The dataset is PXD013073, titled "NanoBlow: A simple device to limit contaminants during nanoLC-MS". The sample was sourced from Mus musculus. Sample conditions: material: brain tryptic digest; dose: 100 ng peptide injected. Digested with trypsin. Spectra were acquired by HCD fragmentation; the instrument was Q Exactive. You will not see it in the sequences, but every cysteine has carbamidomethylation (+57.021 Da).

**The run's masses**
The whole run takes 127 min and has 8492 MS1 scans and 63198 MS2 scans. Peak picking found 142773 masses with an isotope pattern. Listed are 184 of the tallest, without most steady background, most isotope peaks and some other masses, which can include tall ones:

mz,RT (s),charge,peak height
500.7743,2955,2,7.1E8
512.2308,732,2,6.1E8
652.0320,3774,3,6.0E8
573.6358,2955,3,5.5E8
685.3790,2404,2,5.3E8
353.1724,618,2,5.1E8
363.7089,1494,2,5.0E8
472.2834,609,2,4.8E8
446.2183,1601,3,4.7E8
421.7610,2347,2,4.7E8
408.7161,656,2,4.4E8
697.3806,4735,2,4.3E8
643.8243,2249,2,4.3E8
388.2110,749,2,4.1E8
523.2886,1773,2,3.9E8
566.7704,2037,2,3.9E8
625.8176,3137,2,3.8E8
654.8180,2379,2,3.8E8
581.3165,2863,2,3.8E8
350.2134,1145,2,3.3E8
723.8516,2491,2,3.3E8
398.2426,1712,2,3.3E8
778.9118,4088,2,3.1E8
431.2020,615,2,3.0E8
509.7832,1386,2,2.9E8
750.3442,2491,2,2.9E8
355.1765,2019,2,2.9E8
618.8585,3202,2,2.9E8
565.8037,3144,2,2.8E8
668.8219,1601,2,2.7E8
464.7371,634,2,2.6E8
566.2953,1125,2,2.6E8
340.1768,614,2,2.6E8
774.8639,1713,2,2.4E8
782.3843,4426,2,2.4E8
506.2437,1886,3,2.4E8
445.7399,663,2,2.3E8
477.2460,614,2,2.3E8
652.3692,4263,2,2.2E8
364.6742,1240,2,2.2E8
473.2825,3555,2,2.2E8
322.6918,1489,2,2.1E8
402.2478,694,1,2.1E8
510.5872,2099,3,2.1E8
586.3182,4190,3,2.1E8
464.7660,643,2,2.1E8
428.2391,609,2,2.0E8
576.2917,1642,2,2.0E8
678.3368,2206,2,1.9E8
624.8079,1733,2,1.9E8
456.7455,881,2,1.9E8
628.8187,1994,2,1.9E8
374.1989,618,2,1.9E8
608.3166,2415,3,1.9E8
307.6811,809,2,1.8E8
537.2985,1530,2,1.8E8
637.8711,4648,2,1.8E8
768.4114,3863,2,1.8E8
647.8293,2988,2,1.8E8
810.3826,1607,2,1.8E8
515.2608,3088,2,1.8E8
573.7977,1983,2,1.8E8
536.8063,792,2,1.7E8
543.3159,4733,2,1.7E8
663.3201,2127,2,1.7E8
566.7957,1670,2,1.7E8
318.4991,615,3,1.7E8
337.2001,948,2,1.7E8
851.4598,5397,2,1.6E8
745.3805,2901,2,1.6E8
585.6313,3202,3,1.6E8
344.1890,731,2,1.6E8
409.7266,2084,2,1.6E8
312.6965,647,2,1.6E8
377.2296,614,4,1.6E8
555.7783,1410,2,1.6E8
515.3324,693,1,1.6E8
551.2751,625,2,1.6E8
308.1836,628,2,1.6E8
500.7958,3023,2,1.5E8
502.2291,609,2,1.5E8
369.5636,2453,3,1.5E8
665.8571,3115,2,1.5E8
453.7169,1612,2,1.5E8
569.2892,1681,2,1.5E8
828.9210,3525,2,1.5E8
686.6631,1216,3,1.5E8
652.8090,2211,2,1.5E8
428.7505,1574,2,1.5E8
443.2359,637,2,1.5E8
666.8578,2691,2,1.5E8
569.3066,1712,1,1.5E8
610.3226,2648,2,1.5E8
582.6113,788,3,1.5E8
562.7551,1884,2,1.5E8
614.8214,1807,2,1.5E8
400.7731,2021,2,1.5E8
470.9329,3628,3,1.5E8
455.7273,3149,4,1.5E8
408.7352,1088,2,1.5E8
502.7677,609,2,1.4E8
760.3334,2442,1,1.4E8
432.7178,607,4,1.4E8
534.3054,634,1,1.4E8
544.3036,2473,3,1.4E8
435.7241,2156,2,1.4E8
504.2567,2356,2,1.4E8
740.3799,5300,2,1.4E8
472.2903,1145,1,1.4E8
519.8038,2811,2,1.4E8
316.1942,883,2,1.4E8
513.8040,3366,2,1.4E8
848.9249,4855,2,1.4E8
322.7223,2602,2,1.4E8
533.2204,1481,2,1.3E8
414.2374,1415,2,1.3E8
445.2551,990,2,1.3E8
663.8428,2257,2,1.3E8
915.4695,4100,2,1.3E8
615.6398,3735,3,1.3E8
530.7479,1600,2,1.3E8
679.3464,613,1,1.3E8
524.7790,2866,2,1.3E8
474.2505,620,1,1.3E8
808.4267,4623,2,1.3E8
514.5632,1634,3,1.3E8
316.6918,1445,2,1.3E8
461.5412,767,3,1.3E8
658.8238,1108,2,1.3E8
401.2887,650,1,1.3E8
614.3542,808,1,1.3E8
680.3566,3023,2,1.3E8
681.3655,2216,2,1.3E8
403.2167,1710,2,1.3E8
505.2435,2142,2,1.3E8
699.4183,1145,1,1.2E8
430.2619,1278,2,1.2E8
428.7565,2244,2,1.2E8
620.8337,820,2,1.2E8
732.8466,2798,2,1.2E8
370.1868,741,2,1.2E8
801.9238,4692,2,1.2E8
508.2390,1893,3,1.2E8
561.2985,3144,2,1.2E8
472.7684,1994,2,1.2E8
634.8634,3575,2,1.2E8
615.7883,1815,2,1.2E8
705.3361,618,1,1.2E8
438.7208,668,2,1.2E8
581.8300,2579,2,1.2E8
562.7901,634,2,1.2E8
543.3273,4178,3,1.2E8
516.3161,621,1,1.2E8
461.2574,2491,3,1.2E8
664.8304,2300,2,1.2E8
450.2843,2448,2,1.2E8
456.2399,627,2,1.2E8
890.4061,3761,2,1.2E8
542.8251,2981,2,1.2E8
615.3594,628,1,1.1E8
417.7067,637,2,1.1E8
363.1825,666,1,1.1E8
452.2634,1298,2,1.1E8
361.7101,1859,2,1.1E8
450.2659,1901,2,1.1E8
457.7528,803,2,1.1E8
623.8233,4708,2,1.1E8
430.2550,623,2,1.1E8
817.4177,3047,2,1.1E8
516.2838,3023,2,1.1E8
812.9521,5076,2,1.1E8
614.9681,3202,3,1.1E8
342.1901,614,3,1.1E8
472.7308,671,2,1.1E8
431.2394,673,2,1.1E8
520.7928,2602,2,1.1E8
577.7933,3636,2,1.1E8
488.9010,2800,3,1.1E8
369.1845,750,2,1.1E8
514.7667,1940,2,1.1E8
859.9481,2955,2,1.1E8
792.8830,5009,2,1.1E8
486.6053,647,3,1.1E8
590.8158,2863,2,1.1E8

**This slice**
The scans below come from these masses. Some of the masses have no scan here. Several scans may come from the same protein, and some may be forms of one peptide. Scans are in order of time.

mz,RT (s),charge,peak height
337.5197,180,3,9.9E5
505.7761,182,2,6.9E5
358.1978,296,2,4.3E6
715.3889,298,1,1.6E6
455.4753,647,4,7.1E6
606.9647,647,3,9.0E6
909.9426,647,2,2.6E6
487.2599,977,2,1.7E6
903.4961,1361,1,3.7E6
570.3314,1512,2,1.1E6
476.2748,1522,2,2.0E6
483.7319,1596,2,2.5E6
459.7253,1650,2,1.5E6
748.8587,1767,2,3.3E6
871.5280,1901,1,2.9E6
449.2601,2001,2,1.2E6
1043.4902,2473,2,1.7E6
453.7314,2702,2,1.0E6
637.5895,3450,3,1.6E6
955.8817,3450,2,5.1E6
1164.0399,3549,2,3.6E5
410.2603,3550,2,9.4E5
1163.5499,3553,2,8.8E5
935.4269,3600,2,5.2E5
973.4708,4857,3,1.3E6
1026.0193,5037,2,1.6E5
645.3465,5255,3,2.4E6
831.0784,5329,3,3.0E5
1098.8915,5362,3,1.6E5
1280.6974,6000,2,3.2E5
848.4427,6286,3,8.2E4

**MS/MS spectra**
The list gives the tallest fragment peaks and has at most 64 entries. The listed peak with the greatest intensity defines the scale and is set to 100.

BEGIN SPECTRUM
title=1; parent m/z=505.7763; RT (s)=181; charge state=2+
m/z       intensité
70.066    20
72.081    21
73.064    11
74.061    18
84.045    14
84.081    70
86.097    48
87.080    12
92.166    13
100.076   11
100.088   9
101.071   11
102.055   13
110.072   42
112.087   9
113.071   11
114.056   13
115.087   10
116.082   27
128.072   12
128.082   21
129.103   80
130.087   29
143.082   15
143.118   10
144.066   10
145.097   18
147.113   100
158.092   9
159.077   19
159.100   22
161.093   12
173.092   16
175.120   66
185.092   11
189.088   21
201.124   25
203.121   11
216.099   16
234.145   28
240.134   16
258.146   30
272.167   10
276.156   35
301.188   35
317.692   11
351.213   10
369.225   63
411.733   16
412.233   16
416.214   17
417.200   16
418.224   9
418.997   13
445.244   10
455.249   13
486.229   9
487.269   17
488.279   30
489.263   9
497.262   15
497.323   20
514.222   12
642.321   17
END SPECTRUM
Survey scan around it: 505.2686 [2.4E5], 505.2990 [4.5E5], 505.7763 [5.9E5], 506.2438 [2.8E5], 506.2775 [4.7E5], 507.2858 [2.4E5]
Matched peaks: 84.081 [immonium K-NH3] | 175.120 [y(1)] | 369.225 [y(3)] | 110.072 [immonium H] | 189.088 [b(2)] | 497.323 [y(4)] | 70.066 [immonium P] | 74.061 [a(1)] | 642.321 [b(6)] | 412.233 [y(7)++ isotope] | 411.733 [y(7)++] | 497.262 [precursor-NH3++] | 455.249 [y(8)++] | 161.093 [a(2)] | 514.222 [b(5)] | 317.692 [y(5)++] | 272.167 [y(2)] | 351.213 [y(3)-H2O] | 158.092 [y(1)-NH3] | 112.087 [immonium R-NH3] | 486.229 [a(5)]
Rank 1: TSTSHKPPR [0.99]
From: Microtubule-associated protein 6 (Map6, Q7TSJ2)

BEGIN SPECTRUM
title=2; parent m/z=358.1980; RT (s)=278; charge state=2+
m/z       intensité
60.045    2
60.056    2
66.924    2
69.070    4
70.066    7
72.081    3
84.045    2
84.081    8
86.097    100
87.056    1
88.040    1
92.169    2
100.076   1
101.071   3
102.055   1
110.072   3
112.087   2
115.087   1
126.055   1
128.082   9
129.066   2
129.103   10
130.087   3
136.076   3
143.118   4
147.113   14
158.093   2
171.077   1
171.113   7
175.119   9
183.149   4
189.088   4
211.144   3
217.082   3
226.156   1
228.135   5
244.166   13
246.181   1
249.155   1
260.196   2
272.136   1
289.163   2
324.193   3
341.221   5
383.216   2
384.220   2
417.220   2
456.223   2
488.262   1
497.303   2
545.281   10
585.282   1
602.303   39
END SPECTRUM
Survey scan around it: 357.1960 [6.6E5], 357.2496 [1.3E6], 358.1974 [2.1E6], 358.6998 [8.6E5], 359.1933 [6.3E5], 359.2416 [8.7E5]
Matched peaks: 86.097 [immonium L/I] | 602.303 [y(6)] | 545.281 [y(5)] | 175.119 [y(1)] | 171.113 [b(2)] | 228.135 [b(3)] | 143.118 [a(2)] | 101.071 [immonium Q] | 417.220 [y(3)] | 84.045 [immonium Q-NH3] | 129.066 [internal GA] | 158.093 [y(1)-NH3] | 289.163 [y(2)] | 112.087 [immonium R-NH3] | 87.056 [immonium N] | 488.262 [y(4)] | 585.282 [y(6)-NH3] | 272.136 [y(2)-NH3]
Rank 1: IGGAQNR [0.99]
From: Macrophage migration inhibitory factor (Mif, P34884)

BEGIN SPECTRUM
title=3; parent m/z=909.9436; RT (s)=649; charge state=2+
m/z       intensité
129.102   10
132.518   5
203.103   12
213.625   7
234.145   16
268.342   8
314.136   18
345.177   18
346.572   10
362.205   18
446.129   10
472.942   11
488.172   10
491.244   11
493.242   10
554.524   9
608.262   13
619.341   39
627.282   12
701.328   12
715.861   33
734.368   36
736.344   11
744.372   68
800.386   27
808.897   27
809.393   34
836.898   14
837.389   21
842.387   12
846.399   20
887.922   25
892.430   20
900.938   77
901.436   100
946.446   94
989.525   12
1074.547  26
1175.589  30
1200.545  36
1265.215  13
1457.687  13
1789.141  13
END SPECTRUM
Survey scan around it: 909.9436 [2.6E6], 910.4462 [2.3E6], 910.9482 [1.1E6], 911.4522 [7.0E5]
Matched peaks: 901.436 [precursor-NH3++] | 946.446 [y(8)] | 900.938 [precursor-H2O++] | 744.372 [y(14)++] | 619.341 [y(5)] | 1200.545 [b(12)] | 734.368 [y(6)] | 809.393 [y(15)++ isotope] | 715.861 [y(13)++] | 1175.589 [y(10)] | 800.386 [y(15)-NH3++] | 808.897 [y(15)++] | 1074.547 [y(9)] | 345.177 [y(3)-NH3] | 314.136 [b(3)-H2O] | 362.205 [y(3)] | 234.145 [y(2)] | 836.898 [b(16)++] | 1457.687 [b(14)] | 203.103 [b(2)] | 491.244 [y(4)] | 129.102 [y(1)-H2O]
Rank 1: TTEGPSATKPDDKEQSK [0.99]
From: Microtubule-associated protein 6 (Map6, Q7TSJ2)

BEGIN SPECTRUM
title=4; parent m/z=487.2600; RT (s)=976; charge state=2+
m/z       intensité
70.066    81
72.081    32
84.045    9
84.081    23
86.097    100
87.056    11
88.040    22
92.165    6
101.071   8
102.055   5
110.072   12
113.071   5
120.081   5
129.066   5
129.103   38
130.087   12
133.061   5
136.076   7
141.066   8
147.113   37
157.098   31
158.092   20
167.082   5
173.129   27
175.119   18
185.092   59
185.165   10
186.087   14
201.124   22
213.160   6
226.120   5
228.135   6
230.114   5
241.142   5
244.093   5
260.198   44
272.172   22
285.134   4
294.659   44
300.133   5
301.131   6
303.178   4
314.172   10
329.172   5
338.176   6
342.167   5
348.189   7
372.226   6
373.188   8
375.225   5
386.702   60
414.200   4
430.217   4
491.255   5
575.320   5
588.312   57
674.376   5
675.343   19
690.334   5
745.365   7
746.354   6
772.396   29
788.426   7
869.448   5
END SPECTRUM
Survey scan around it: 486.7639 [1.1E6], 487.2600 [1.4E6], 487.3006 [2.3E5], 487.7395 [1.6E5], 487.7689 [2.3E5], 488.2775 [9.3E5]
Matched peaks: 86.097 [immonium L/I] | 70.066 [immonium P] | 386.702 [y(7)++] | 185.092 [internal SP] | 588.312 [y(5)] | 294.659 [y(5)++] | 157.098 [internal SP-CO] | 772.396 [y(7)] | 173.129 [a(2)] | 201.124 [b(2)] | 158.092 [y(1)-NH3] | 675.343 [y(6)] | 175.119 [y(1)] | 84.045 [immonium Q-NH3] | 373.188 [y(3)-NH3] | 101.071 [immonium Q] | 338.176 [y(6)++] | 329.172 [y(6)-H2O++] | 167.082 [internal SP-H2O] | 491.255 [y(4)] | 303.178 [y(2)] | 414.200 [internal PTSQ] | 430.217 [y(8)++]
Rank 1: LSPSPTSQR isolated at M+1 [0.90]
From: Prelamin-A/C (Lmna, P48678)
Further peaks fit a co-eluting peptide: NANVNLSNK/2 at m/z 487.26, with 147.113 [y(1)] | 186.087 [b(2)] | 300.133 [b(3)] | 348.189 [y(3)] | 575.320 [y(5)] | 788.426 [y(7)]

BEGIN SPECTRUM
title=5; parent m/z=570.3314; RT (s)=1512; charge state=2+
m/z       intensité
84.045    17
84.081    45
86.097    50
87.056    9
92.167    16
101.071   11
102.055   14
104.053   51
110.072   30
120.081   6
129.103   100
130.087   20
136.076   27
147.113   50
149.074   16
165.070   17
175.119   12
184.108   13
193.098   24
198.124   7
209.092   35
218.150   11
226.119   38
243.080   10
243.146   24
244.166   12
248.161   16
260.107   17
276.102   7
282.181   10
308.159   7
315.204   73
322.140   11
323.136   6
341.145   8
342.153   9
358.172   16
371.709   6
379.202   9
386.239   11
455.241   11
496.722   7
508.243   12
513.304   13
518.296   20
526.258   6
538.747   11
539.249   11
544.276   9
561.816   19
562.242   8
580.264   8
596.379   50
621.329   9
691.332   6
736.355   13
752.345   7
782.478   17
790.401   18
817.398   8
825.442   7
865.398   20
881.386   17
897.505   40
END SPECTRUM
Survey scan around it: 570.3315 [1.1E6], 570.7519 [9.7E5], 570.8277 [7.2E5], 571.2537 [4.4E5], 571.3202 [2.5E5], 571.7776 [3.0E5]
Matched peaks: 129.103 [y(1)-H2O] | 315.204 [y(3)] | 86.097 [immonium L/I] | 147.113 [y(1)] | 596.379 [y(6)] | 84.081 [immonium K-NH3] | 897.505 [y(9)] | 226.119 [b(2)-NH3] | 243.146 [b(2)] | 130.087 [y(1)-NH3] | 561.816 [precursor-NH3++] | 782.478 [y(8)] | 358.172 [b(3)] | 513.304 [y(10)++] | 218.150 [y(2)] | 386.239 [y(4)] | 282.181 [internal PLA] | 87.056 [a(1)] | 544.276 [b(5)] | 341.145 [b(3)-NH3] | 825.442 [b(8)] | 526.258 [b(5)-H2O]
Rank 1: NKDSVPLAPAK [0.99]
From: Microtubule-associated protein 6 (Map6, Q7TSJ2)

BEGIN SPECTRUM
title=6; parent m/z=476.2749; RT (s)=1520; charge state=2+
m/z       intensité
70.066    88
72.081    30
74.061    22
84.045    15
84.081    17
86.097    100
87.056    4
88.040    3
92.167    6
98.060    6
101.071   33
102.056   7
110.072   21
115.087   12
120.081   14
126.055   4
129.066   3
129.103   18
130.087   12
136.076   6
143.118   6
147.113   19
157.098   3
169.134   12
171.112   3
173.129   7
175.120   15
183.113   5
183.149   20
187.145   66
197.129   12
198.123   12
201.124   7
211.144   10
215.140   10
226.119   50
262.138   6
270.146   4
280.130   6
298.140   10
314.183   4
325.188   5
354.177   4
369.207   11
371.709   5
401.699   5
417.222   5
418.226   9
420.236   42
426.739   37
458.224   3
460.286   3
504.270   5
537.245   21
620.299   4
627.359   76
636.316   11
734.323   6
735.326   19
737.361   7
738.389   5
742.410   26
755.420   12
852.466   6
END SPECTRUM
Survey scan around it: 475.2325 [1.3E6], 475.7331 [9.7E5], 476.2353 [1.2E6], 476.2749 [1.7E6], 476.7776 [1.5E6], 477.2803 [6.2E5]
Matched peaks: 86.097 [immonium L/I] | 70.066 [immonium P] | 627.359 [y(5)] | 226.119 [internal PQ] | 426.739 [y(7)++] | 101.071 [immonium Q] | 72.081 [immonium V] | 183.149 [internal PL-CO] | 175.120 [y(1)] | 84.045 [immonium Q-NH3] | 169.134 [a(2)] | 197.129 [b(2)] | 755.420 [y(6)] | 198.123 [internal PQ-CO] | 211.144 [internal PL] | 418.226 [y(7)-NH3++] | 852.466 [y(7)] | 738.389 [y(6)-NH3] | 325.188 [b(3)] | 417.222 [y(3)] | 314.183 [y(5)++] | 87.056 [immonium N]
Rank 1: VPQPLNQR [0.99]
From: Carbonic anhydrase 14 (Ca14, Q9WVT6)

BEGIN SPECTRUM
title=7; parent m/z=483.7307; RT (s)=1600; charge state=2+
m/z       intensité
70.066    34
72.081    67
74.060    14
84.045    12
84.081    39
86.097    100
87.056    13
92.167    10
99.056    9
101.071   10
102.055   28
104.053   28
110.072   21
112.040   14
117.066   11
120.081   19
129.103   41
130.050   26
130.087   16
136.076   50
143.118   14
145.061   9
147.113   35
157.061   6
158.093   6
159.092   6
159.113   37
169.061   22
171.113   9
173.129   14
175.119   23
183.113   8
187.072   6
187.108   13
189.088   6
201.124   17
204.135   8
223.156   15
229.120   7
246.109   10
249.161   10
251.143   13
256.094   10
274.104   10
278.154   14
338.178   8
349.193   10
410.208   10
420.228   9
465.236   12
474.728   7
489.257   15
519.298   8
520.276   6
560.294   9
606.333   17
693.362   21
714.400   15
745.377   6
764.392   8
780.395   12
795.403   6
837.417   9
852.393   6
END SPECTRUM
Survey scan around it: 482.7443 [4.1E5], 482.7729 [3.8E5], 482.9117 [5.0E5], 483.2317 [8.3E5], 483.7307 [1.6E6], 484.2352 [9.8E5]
Matched peaks: 72.081 [immonium V] | 129.103 [y(1)-H2O] | 84.081 [immonium K-NH3] | 147.113 [y(1)] | 104.053 [immonium M] | 102.055 [a(1)] | 130.050 [b(1)] | 169.061 [b(2)-H2O] | 693.362 [y(7)] | 606.333 [y(6)] | 130.087 [y(1)-NH3] | 278.154 [y(2)] | 780.395 [y(8)] | 274.104 [b(3)] | 246.109 [a(3)] | 256.094 [b(3)-H2O] | 349.193 [y(3)] | 410.208 [y(9)-H2O++] | 420.228 [y(4)] | 837.417 [y(9)] | 338.178 [y(7)-H2O++] | 519.298 [y(5)] | 474.728 [precursor-H2O++] | 187.072 [b(2)]
Rank 1: (+42.01)-SGSSSVAAMK [0.99]
From: Guanine nucleotide-binding protein G(I)/G(S)/G(O) subunit gamma-5 (Gng5, Q80SZ7)

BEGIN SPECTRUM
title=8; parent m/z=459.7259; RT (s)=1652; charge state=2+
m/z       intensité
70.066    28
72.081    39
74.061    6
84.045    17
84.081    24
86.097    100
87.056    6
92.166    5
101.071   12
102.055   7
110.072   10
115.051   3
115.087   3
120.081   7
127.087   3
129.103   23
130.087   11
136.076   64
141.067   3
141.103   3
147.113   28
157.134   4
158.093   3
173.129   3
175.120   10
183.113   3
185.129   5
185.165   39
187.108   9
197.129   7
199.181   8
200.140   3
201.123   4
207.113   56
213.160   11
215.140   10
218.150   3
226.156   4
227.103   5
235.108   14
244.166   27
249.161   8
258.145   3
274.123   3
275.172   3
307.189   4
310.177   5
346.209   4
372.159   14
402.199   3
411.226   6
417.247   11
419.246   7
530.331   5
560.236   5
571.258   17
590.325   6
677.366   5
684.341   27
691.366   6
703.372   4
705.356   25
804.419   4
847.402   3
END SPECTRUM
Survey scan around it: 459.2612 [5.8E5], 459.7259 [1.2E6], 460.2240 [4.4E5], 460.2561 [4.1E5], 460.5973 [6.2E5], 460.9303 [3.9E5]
Matched peaks: 86.097 [immonium L/I] | 136.076 [immonium Y] | 207.113 [a(2)] | 147.113 [y(1)] | 684.341 [y(5)] | 84.081 [immonium K-NH3] | 129.103 [y(1)-H2O] | 571.258 [y(4)] | 235.108 [b(2)] | 130.087 [y(1)-NH3] | 411.226 [y(3)] | 74.061 [immonium T] | 310.177 [y(2)] | 847.402 [y(6)] | 274.123 [internal IC]
Rank 1: AYICTYK [0.99]
From: Cell death-inducing p53-target protein 1 (Cdip1, Q9DB75)

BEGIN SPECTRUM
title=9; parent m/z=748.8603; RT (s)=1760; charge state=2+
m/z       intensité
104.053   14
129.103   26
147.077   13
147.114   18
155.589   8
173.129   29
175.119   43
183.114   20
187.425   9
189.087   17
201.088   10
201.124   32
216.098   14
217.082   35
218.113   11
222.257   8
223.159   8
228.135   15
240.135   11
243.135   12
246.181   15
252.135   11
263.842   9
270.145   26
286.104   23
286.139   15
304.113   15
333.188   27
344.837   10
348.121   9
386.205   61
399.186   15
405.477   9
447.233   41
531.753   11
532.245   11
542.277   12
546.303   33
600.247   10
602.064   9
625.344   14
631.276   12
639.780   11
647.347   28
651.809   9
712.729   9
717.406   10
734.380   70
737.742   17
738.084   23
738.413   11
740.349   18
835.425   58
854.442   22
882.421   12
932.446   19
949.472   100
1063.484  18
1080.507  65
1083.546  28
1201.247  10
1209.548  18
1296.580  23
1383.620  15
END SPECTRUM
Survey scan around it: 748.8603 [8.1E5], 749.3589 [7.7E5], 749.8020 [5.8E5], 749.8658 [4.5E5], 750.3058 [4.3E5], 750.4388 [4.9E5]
Matched peaks: 949.472 [y(9)] | 734.380 [y(7)] | 1080.507 [y(10)] | 835.425 [y(8)] | 175.119 [y(1)] | 447.233 [y(4)] | 217.082 [internal SE] | 546.303 [y(5)] | 201.124 [b(2)] | 173.129 [a(2)] | 647.347 [y(6)] | 333.188 [y(3)] | 270.145 [b(3)-H2O] | 286.104 [internal SSE-H2O] | 1296.580 [y(12)] | 183.114 [b(2)-H2O] | 932.446 [y(9)-NH3] | 1209.548 [y(11)] | 1063.484 [y(10)-NH3] | 740.349 [precursor-NH3++] | 189.087 [internal TS] | 304.113 [internal SSE] | 399.186 [b(4)-H2O] | 1383.620 [y(13)] | 216.098 [internal NT] | 104.053 [immonium M] | 639.780 [y(12)-H2O++] | 531.753 [y(10)-H2O++] | 532.245 [y(10)-NH3++] | 348.121 [internal SEM]
Rank 1: LSSEMNTSTVNSAR [0.99]
From: Lamin-B1 (Lmnb1, P14733)

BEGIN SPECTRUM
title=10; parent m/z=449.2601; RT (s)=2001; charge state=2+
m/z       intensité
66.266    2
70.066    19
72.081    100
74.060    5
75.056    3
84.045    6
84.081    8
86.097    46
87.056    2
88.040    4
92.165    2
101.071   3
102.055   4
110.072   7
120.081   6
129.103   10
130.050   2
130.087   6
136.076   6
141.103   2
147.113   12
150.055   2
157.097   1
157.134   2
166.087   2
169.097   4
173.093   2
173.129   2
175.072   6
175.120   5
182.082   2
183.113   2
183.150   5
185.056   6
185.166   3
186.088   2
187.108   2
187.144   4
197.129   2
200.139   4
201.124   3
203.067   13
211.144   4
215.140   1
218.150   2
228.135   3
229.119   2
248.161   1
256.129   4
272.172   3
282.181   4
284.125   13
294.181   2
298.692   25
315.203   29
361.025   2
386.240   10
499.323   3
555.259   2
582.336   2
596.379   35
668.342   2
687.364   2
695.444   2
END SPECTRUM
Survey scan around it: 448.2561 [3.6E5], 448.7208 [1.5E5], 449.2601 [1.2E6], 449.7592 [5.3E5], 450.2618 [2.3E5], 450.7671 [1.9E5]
Compared with scan 5, this peptide measures about 242.14 Da lighter. Recurring here: scan 5's y(1), y(2), y(3), y(4) and y(6).
Matched peaks: 72.081 [immonium V] | 86.097 [immonium L/I] | 596.379 [y(6)] | 315.203 [y(3)] | 298.692 [y(6)++] | 70.066 [immonium P] | 203.067 [b(2)] | 284.125 [b(3)-H2O] | 147.113 [y(1)] | 129.103 [y(1)-H2O] | 386.240 [y(4)] | 84.081 [immonium K-NH3] | 185.056 [b(2)-H2O] | 175.072 [a(2)] | 130.087 [y(1)-NH3] | 183.150 [internal PL-CO] | 211.144 [internal PL] | 282.181 [internal PLA] | 200.139 [y(2)-H2O] | 169.097 [internal AP] | 88.040 [a(1)] | 201.124 [y(2)-NH3] | 499.323 [y(5)] | 141.103 [internal AP-CO] | 218.150 [y(2)] | 695.444 [y(7)] | 187.108 [internal SV] | 197.129 [internal VP]
Rank 1: DSVPLAPAK [0.99]
From: Microtubule-associated protein 6 (Map6, Q7TSJ2)

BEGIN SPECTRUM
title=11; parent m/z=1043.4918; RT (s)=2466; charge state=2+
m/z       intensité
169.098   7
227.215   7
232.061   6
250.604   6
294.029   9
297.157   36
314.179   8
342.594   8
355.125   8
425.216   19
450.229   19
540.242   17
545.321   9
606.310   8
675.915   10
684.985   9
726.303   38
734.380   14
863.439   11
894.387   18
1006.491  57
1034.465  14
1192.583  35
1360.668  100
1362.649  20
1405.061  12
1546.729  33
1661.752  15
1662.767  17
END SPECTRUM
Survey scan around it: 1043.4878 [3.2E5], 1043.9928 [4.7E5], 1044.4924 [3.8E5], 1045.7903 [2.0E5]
Matched peaks: none made
Rank 1: unassigned

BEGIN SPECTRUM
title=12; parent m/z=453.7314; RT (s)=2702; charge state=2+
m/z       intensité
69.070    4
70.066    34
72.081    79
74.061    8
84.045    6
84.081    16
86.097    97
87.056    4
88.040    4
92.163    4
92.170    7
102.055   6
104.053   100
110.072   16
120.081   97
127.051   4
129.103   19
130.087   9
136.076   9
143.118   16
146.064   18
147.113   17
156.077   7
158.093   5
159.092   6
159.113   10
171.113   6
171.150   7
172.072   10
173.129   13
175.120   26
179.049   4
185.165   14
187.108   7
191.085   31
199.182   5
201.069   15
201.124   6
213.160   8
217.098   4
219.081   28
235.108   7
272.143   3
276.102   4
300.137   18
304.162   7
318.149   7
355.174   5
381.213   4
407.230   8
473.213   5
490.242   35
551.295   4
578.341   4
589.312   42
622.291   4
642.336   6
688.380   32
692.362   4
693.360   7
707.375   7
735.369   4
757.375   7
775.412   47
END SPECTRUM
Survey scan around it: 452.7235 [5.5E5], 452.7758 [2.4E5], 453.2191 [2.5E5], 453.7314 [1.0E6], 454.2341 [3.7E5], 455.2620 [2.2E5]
Matched peaks: 104.053 [immonium M] | 72.081 [immonium V] | 775.412 [y(6)] | 589.312 [y(4)] | 490.242 [y(3)] | 688.380 [y(5)] | 191.085 [a(2)] | 219.081 [b(2)] | 175.120 [y(1)] | 300.137 [b(3)-H2O] | 201.069 [b(2)-H2O] | 159.113 [internal SV-CO] | 318.149 [b(3)] | 304.162 [y(2)] | 187.108 [internal SV] | 159.092 [immonium W] | 84.045 [immonium E-H2O] | 102.055 [immonium E] | 158.093 [y(1)-NH3] | 473.213 [y(3)-NH3]
Rank 1: MSVVWER [0.99]
From: Dihydropyrimidinase-related protein 5 (Dpysl5, Q9EQF6)

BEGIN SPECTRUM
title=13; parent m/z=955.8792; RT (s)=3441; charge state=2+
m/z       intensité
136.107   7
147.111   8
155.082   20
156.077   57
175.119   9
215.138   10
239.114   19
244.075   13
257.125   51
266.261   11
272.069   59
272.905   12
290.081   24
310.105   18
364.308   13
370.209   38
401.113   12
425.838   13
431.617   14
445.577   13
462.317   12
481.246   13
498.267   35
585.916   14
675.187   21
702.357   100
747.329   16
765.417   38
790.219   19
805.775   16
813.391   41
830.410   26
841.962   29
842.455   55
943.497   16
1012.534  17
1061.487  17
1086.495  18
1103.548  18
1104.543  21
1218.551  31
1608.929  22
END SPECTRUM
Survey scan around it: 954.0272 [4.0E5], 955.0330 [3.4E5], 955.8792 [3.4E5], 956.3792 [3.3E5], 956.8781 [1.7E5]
Matched peaks: 702.357 [y(6)] | 272.069 [b(2)-H2O] | 156.077 [y(1)] | 257.125 [y(2)] | 813.391 [y(7)-NH3] | 370.209 [y(3)] | 498.267 [y(4)] | 1218.551 [y(10)] | 830.410 [y(7)] | 290.081 [b(2)] | 675.187 [b(5)-H2O] | 239.114 [y(2)-H2O] | 790.219 [b(6)-H2O] | 1086.495 [y(9)-NH3] | 943.497 [y(8)] | 401.113 [b(3)-H2O] | 215.138 [internal LT]
Rank 1: ECENCDCLQGFQLTH [0.99]
From: Tubulin beta-3 chain (Tubb3, Q9ERD7)

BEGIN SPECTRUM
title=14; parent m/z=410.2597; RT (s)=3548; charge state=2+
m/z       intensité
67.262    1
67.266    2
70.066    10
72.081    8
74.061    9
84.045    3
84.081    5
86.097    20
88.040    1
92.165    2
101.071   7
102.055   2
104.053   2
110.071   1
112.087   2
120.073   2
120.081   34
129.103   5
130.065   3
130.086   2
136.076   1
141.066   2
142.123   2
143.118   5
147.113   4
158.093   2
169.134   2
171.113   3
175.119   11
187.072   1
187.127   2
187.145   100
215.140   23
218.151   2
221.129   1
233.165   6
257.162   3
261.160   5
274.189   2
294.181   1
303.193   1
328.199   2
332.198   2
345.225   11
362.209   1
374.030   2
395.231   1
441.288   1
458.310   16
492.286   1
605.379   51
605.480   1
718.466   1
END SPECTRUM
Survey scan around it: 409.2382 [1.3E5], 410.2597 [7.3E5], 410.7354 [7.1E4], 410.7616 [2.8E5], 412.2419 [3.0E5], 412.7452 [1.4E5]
Matched peaks: 187.145 [a(2)] | 605.379 [y(5)] | 120.081 [immonium F] | 215.140 [b(2)] | 86.097 [immonium L/I] | 458.310 [y(4)] | 175.119 [y(1)] | 345.225 [y(3)] | 74.061 [a(1)] | 72.081 [immonium V] | 233.165 [internal LF-CO] | 143.118 [internal AV-CO] | 261.160 [internal LF] | 257.162 [y(2)-NH3] | 171.113 [internal AV] | 158.093 [y(1)-NH3] | 332.198 [internal FLA] | 328.199 [y(3)-NH3] | 112.087 [immonium R-NH3] | 274.189 [y(2)] | 303.193 [y(5)++] | 362.209 [b(3)] | 718.466 [y(6)] | 441.288 [y(4)-NH3]
Rank 1: TLFLAVR [0.99]
From: Activator of 90 kDa heat shock protein ATPase homolog 1 (Ahsa1, Q8BK64)

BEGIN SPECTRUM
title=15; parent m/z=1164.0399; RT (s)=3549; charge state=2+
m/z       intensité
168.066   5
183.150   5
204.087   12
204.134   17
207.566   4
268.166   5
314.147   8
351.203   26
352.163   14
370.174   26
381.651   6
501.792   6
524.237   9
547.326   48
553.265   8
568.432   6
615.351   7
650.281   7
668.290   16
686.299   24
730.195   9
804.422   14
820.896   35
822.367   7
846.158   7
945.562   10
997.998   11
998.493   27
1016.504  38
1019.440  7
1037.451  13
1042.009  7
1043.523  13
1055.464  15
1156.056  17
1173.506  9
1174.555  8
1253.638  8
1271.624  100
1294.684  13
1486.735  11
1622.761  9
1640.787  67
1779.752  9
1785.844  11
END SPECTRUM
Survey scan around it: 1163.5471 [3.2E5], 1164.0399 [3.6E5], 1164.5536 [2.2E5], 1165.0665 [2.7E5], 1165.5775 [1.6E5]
Matched peaks: 1271.624 [y(12)] | 1640.787 [y(16)] | 547.326 [y(5)] | 1016.504 [y(9)] | 820.896 [y(16)++] | 998.493 [y(9)-H2O] | 351.203 [y(3)] | 370.174 [internal PGSQ] | 686.299 [b(7)] | 204.134 [y(2)] | 668.290 [b(7)-H2O] | 1055.464 [b(11)] | 804.422 [y(7)] | 1037.451 [b(11)-H2O] | 997.998 [y(20)++] | 1486.735 [y(14)] | 1779.752 [b(18)] | 1622.761 [y(16)-H2O] | 524.237 [b(5)-H2O] | 1174.555 [y(11)] | 822.367 [b(9)-H2O] | 268.166 [internal PLG]
Rank 1: EDSPLGSPGSQPGTPDEQPVFGK isolated at M+1 [0.90]
From: Ermin (Ermn, Q5EBJ4)

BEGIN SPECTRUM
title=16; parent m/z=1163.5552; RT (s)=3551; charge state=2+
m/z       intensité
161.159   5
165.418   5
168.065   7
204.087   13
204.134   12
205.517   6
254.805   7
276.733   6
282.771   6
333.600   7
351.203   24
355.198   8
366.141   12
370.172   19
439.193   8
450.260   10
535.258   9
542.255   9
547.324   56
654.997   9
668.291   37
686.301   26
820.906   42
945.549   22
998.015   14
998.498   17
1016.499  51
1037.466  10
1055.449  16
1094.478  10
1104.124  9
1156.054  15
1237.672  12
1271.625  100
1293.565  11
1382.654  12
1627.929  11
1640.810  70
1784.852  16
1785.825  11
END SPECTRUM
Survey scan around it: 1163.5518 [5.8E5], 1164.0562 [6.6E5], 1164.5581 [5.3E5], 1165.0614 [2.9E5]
Matched peaks: 1271.625 [y(12)] | 1640.810 [y(16)] | 547.324 [y(5)] | 1016.499 [y(9)] | 820.906 [y(16)++] | 668.291 [b(7)-H2O] | 686.301 [b(7)] | 351.203 [y(3)] | 370.172 [internal PGSQ] | 998.498 [y(9)-H2O] | 1055.449 [b(11)] | 1784.852 [y(18)] | 1382.654 [y(13)-NH3] | 204.134 [y(2)] | 1293.565 [b(14)-NH3] | 1037.466 [b(11)-H2O] | 542.255 [b(5)] | 355.198 [internal SPLG]
Rank 1: EDSPLGSPGSQPGTPDEQPVFGK [0.90]
From: Ermin (Ermn, Q5EBJ4)

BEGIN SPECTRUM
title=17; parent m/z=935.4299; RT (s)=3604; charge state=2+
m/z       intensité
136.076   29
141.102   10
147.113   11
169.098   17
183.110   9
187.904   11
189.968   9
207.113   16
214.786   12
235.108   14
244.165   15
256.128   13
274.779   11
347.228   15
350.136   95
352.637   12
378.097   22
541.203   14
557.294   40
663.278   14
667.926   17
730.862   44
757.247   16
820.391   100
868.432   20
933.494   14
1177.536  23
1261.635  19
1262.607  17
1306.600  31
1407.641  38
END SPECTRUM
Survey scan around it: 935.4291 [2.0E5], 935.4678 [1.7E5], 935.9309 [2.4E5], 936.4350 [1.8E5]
Matched peaks: 820.391 [y(7)] | 350.136 [b(3)] | 1407.641 [y(12)] | 1306.600 [y(11)] | 136.076 [immonium Y] | 1177.536 [y(10)] | 207.113 [a(2)] | 347.228 [y(3)] | 235.108 [b(2)] | 147.113 [y(1)]
Rank 1: YADLTEDQ(+0.98)LPSCESLK [0.95]
From: Phosphoglycerate mutase 1 (Pgam1, Q9DBJ1)

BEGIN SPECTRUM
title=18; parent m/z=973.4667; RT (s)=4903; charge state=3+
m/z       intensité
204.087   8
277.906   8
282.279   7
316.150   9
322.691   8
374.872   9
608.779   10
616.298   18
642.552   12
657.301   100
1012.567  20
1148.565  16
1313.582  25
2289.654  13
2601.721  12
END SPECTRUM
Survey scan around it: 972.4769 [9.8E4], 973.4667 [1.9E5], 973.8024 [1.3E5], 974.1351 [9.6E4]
Matched peaks: none made
Rank 1: no confident match

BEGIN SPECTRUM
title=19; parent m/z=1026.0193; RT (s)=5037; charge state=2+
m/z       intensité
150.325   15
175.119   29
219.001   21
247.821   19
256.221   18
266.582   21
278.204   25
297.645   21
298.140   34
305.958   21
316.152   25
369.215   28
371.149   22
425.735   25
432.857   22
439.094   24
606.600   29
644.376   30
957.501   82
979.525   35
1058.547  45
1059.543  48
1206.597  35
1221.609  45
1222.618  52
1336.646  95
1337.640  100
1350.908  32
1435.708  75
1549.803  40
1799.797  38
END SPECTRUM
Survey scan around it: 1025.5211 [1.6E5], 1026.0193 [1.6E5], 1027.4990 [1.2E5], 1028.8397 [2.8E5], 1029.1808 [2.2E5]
Matched peaks: 1337.640 [y(11) isotope] | 1336.646 [y(11)] | 957.501 [y(8)] | 1435.708 [y(12)] | 1222.618 [y(10) isotope] | 1059.543 [y(9) isotope] | 1221.609 [y(10)] | 1058.547 [y(9)] | 298.140 [b(3)-H2O] | 644.376 [y(5)] | 175.119 [y(1)] | 316.152 [b(3)]
Rank 1: IDSVSLVDYTPTDQDLLR isolated at M+1 [0.80]
From: Guanine nucleotide-binding protein G(olf) subunit alpha (Gnal, Q8CGK7), if the peptide is right

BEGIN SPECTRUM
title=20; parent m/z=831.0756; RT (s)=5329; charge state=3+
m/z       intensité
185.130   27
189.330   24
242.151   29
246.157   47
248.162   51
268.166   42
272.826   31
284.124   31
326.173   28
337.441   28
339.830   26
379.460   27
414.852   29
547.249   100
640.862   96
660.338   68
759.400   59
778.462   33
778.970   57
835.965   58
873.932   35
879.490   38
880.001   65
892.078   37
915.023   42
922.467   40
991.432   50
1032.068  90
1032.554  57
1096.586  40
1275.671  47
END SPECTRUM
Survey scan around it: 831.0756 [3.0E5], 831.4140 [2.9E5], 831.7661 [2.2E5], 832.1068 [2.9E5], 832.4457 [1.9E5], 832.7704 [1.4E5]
Matched peaks: 547.249 [y(5)] | 660.338 [y(6)] | 759.400 [y(7)] | 991.432 [y(17)++] | 246.157 [y(2)] | 922.467 [y(8)]
Rank 1: VTLPVPDQEGQEEFYVLGEDAR [0.90]
From: UBX domain-containing protein 6 (Ubxn6, Q99PL6)

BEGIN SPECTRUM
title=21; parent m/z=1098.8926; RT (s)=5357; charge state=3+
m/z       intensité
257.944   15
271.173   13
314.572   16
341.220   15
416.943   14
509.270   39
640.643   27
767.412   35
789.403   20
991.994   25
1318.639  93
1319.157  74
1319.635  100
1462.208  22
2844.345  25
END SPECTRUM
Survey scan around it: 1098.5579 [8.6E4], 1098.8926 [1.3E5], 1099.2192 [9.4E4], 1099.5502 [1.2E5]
Matched peaks: 1318.639 [b(23)++] | 2844.345 [b(25)]
Rank 1: NHGVLHTSVVLLTEMCERSPDM(+15.99)LAHFRK isolated at M+1 [0.25]; alternatively NHGVLHTSVVLLTEM(+15.99)CERSPDMLAHFRK isolated at M+1 [0.25]
These differ only in where the modification sits.
From: AP-1 complex subunit gamma-1 (Ap1g1, P22892), if the peptide is right

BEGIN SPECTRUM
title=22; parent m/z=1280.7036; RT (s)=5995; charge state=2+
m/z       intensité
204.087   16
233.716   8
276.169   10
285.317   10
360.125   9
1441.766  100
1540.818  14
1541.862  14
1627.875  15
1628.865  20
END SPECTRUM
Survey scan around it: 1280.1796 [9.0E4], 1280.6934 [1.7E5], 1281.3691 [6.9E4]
Matched peaks: 1441.766 [b(14)] | 1628.865 [y(16)] | 1540.818 [b(15)]
Rank 1: ESITRTSRAPAVATVGSICDLNLK isolated at M+1 [0.55]
From: Filamin-B (Flnb, Q80X90), if the peptide is right

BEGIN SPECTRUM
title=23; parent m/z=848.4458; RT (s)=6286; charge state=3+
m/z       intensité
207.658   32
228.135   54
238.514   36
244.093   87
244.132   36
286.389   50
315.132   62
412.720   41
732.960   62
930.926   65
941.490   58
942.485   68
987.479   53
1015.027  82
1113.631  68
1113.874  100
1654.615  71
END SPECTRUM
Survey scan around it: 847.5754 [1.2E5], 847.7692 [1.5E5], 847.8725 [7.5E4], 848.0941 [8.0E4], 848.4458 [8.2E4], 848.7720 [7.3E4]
Matched peaks: 244.093 [b(2)] | 1015.027 [y(17)++] | 315.132 [b(3)] | 941.490 [y(16)++]
Rank 1: NEAVVFPEEPEVSEDLKDLILR isolated at M+2 [0.60]
From: Calcium/calmodulin-dependent protein kinase kinase 1 (Camkk1, Q8VBY2), if the peptide is right

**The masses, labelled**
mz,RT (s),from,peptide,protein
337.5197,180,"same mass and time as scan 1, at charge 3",TSTSHKPPR,Map6
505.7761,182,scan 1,TSTSHKPPR,Map6
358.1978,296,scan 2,IGGAQNR,Mif
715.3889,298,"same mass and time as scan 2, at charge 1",IGGAQNR,Mif
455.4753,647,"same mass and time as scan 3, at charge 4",TTEGPSATKPDDKEQSK,Map6
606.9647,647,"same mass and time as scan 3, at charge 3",TTEGPSATKPDDKEQSK,Map6
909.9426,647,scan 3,TTEGPSATKPDDKEQSK,Map6
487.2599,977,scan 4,LSPSPTSQR isolated at M+1,Lmna
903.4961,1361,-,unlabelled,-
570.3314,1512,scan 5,NKDSVPLAPAK,Map6
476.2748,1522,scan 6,VPQPLNQR,Ca14
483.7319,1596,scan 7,(+42.01)-SGSSSVAAMK,Gng5
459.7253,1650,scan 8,AYICTYK,Cdip1
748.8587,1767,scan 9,LSSEMNTSTVNSAR,Lmnb1
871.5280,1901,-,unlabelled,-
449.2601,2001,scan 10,DSVPLAPAK,Map6
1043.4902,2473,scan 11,unlabelled,-
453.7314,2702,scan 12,MSVVWER,Dpysl5
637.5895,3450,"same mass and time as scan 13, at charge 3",ECENCDCLQGFQLTH,Tubb3
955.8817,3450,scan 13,ECENCDCLQGFQLTH,Tubb3
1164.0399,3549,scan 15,EDSPLGSPGSQPGTPDEQPVFGK isolated at M+1,Ermn
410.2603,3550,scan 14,TLFLAVR,Ahsa1
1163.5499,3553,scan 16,EDSPLGSPGSQPGTPDEQPVFGK,Ermn
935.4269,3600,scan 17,YADLTEDQ(+0.98)LPSCESLK,Pgam1
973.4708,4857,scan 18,unlabelled,-
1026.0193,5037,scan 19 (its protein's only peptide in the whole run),IDSVSLVDYTPTDQDLLR isolated at M+1 (uncertain),"Gnal, if the peptide is right (rests on one peptide)"
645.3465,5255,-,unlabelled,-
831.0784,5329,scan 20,VTLPVPDQEGQEEFYVLGEDAR,Ubxn6
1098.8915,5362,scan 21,NHGVLHTSVVLLTEMCERSPDM(+15.99)LAHFRK isolated at M+1 (only a guess),"Ap1g1, if the peptide is right"
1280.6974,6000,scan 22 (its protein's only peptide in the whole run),ESITRTSRAPAVATVGSICDLNLK isolated at M+1 (uncertain),"Flnb, if the peptide is right (rests on one peptide)"
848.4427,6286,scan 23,NEAVVFPEEPEVSEDLKDLILR isolated at M+2 (uncertain),"Camkk1, if the peptide is right"

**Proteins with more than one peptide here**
- Scans 1, 3, 5 and 10: 4 peptides of Microtubule-associated protein 6 (Map6, Q7TSJ2). These scans cover residues 516-524, 541-557 and 674-684 of its 906 residues.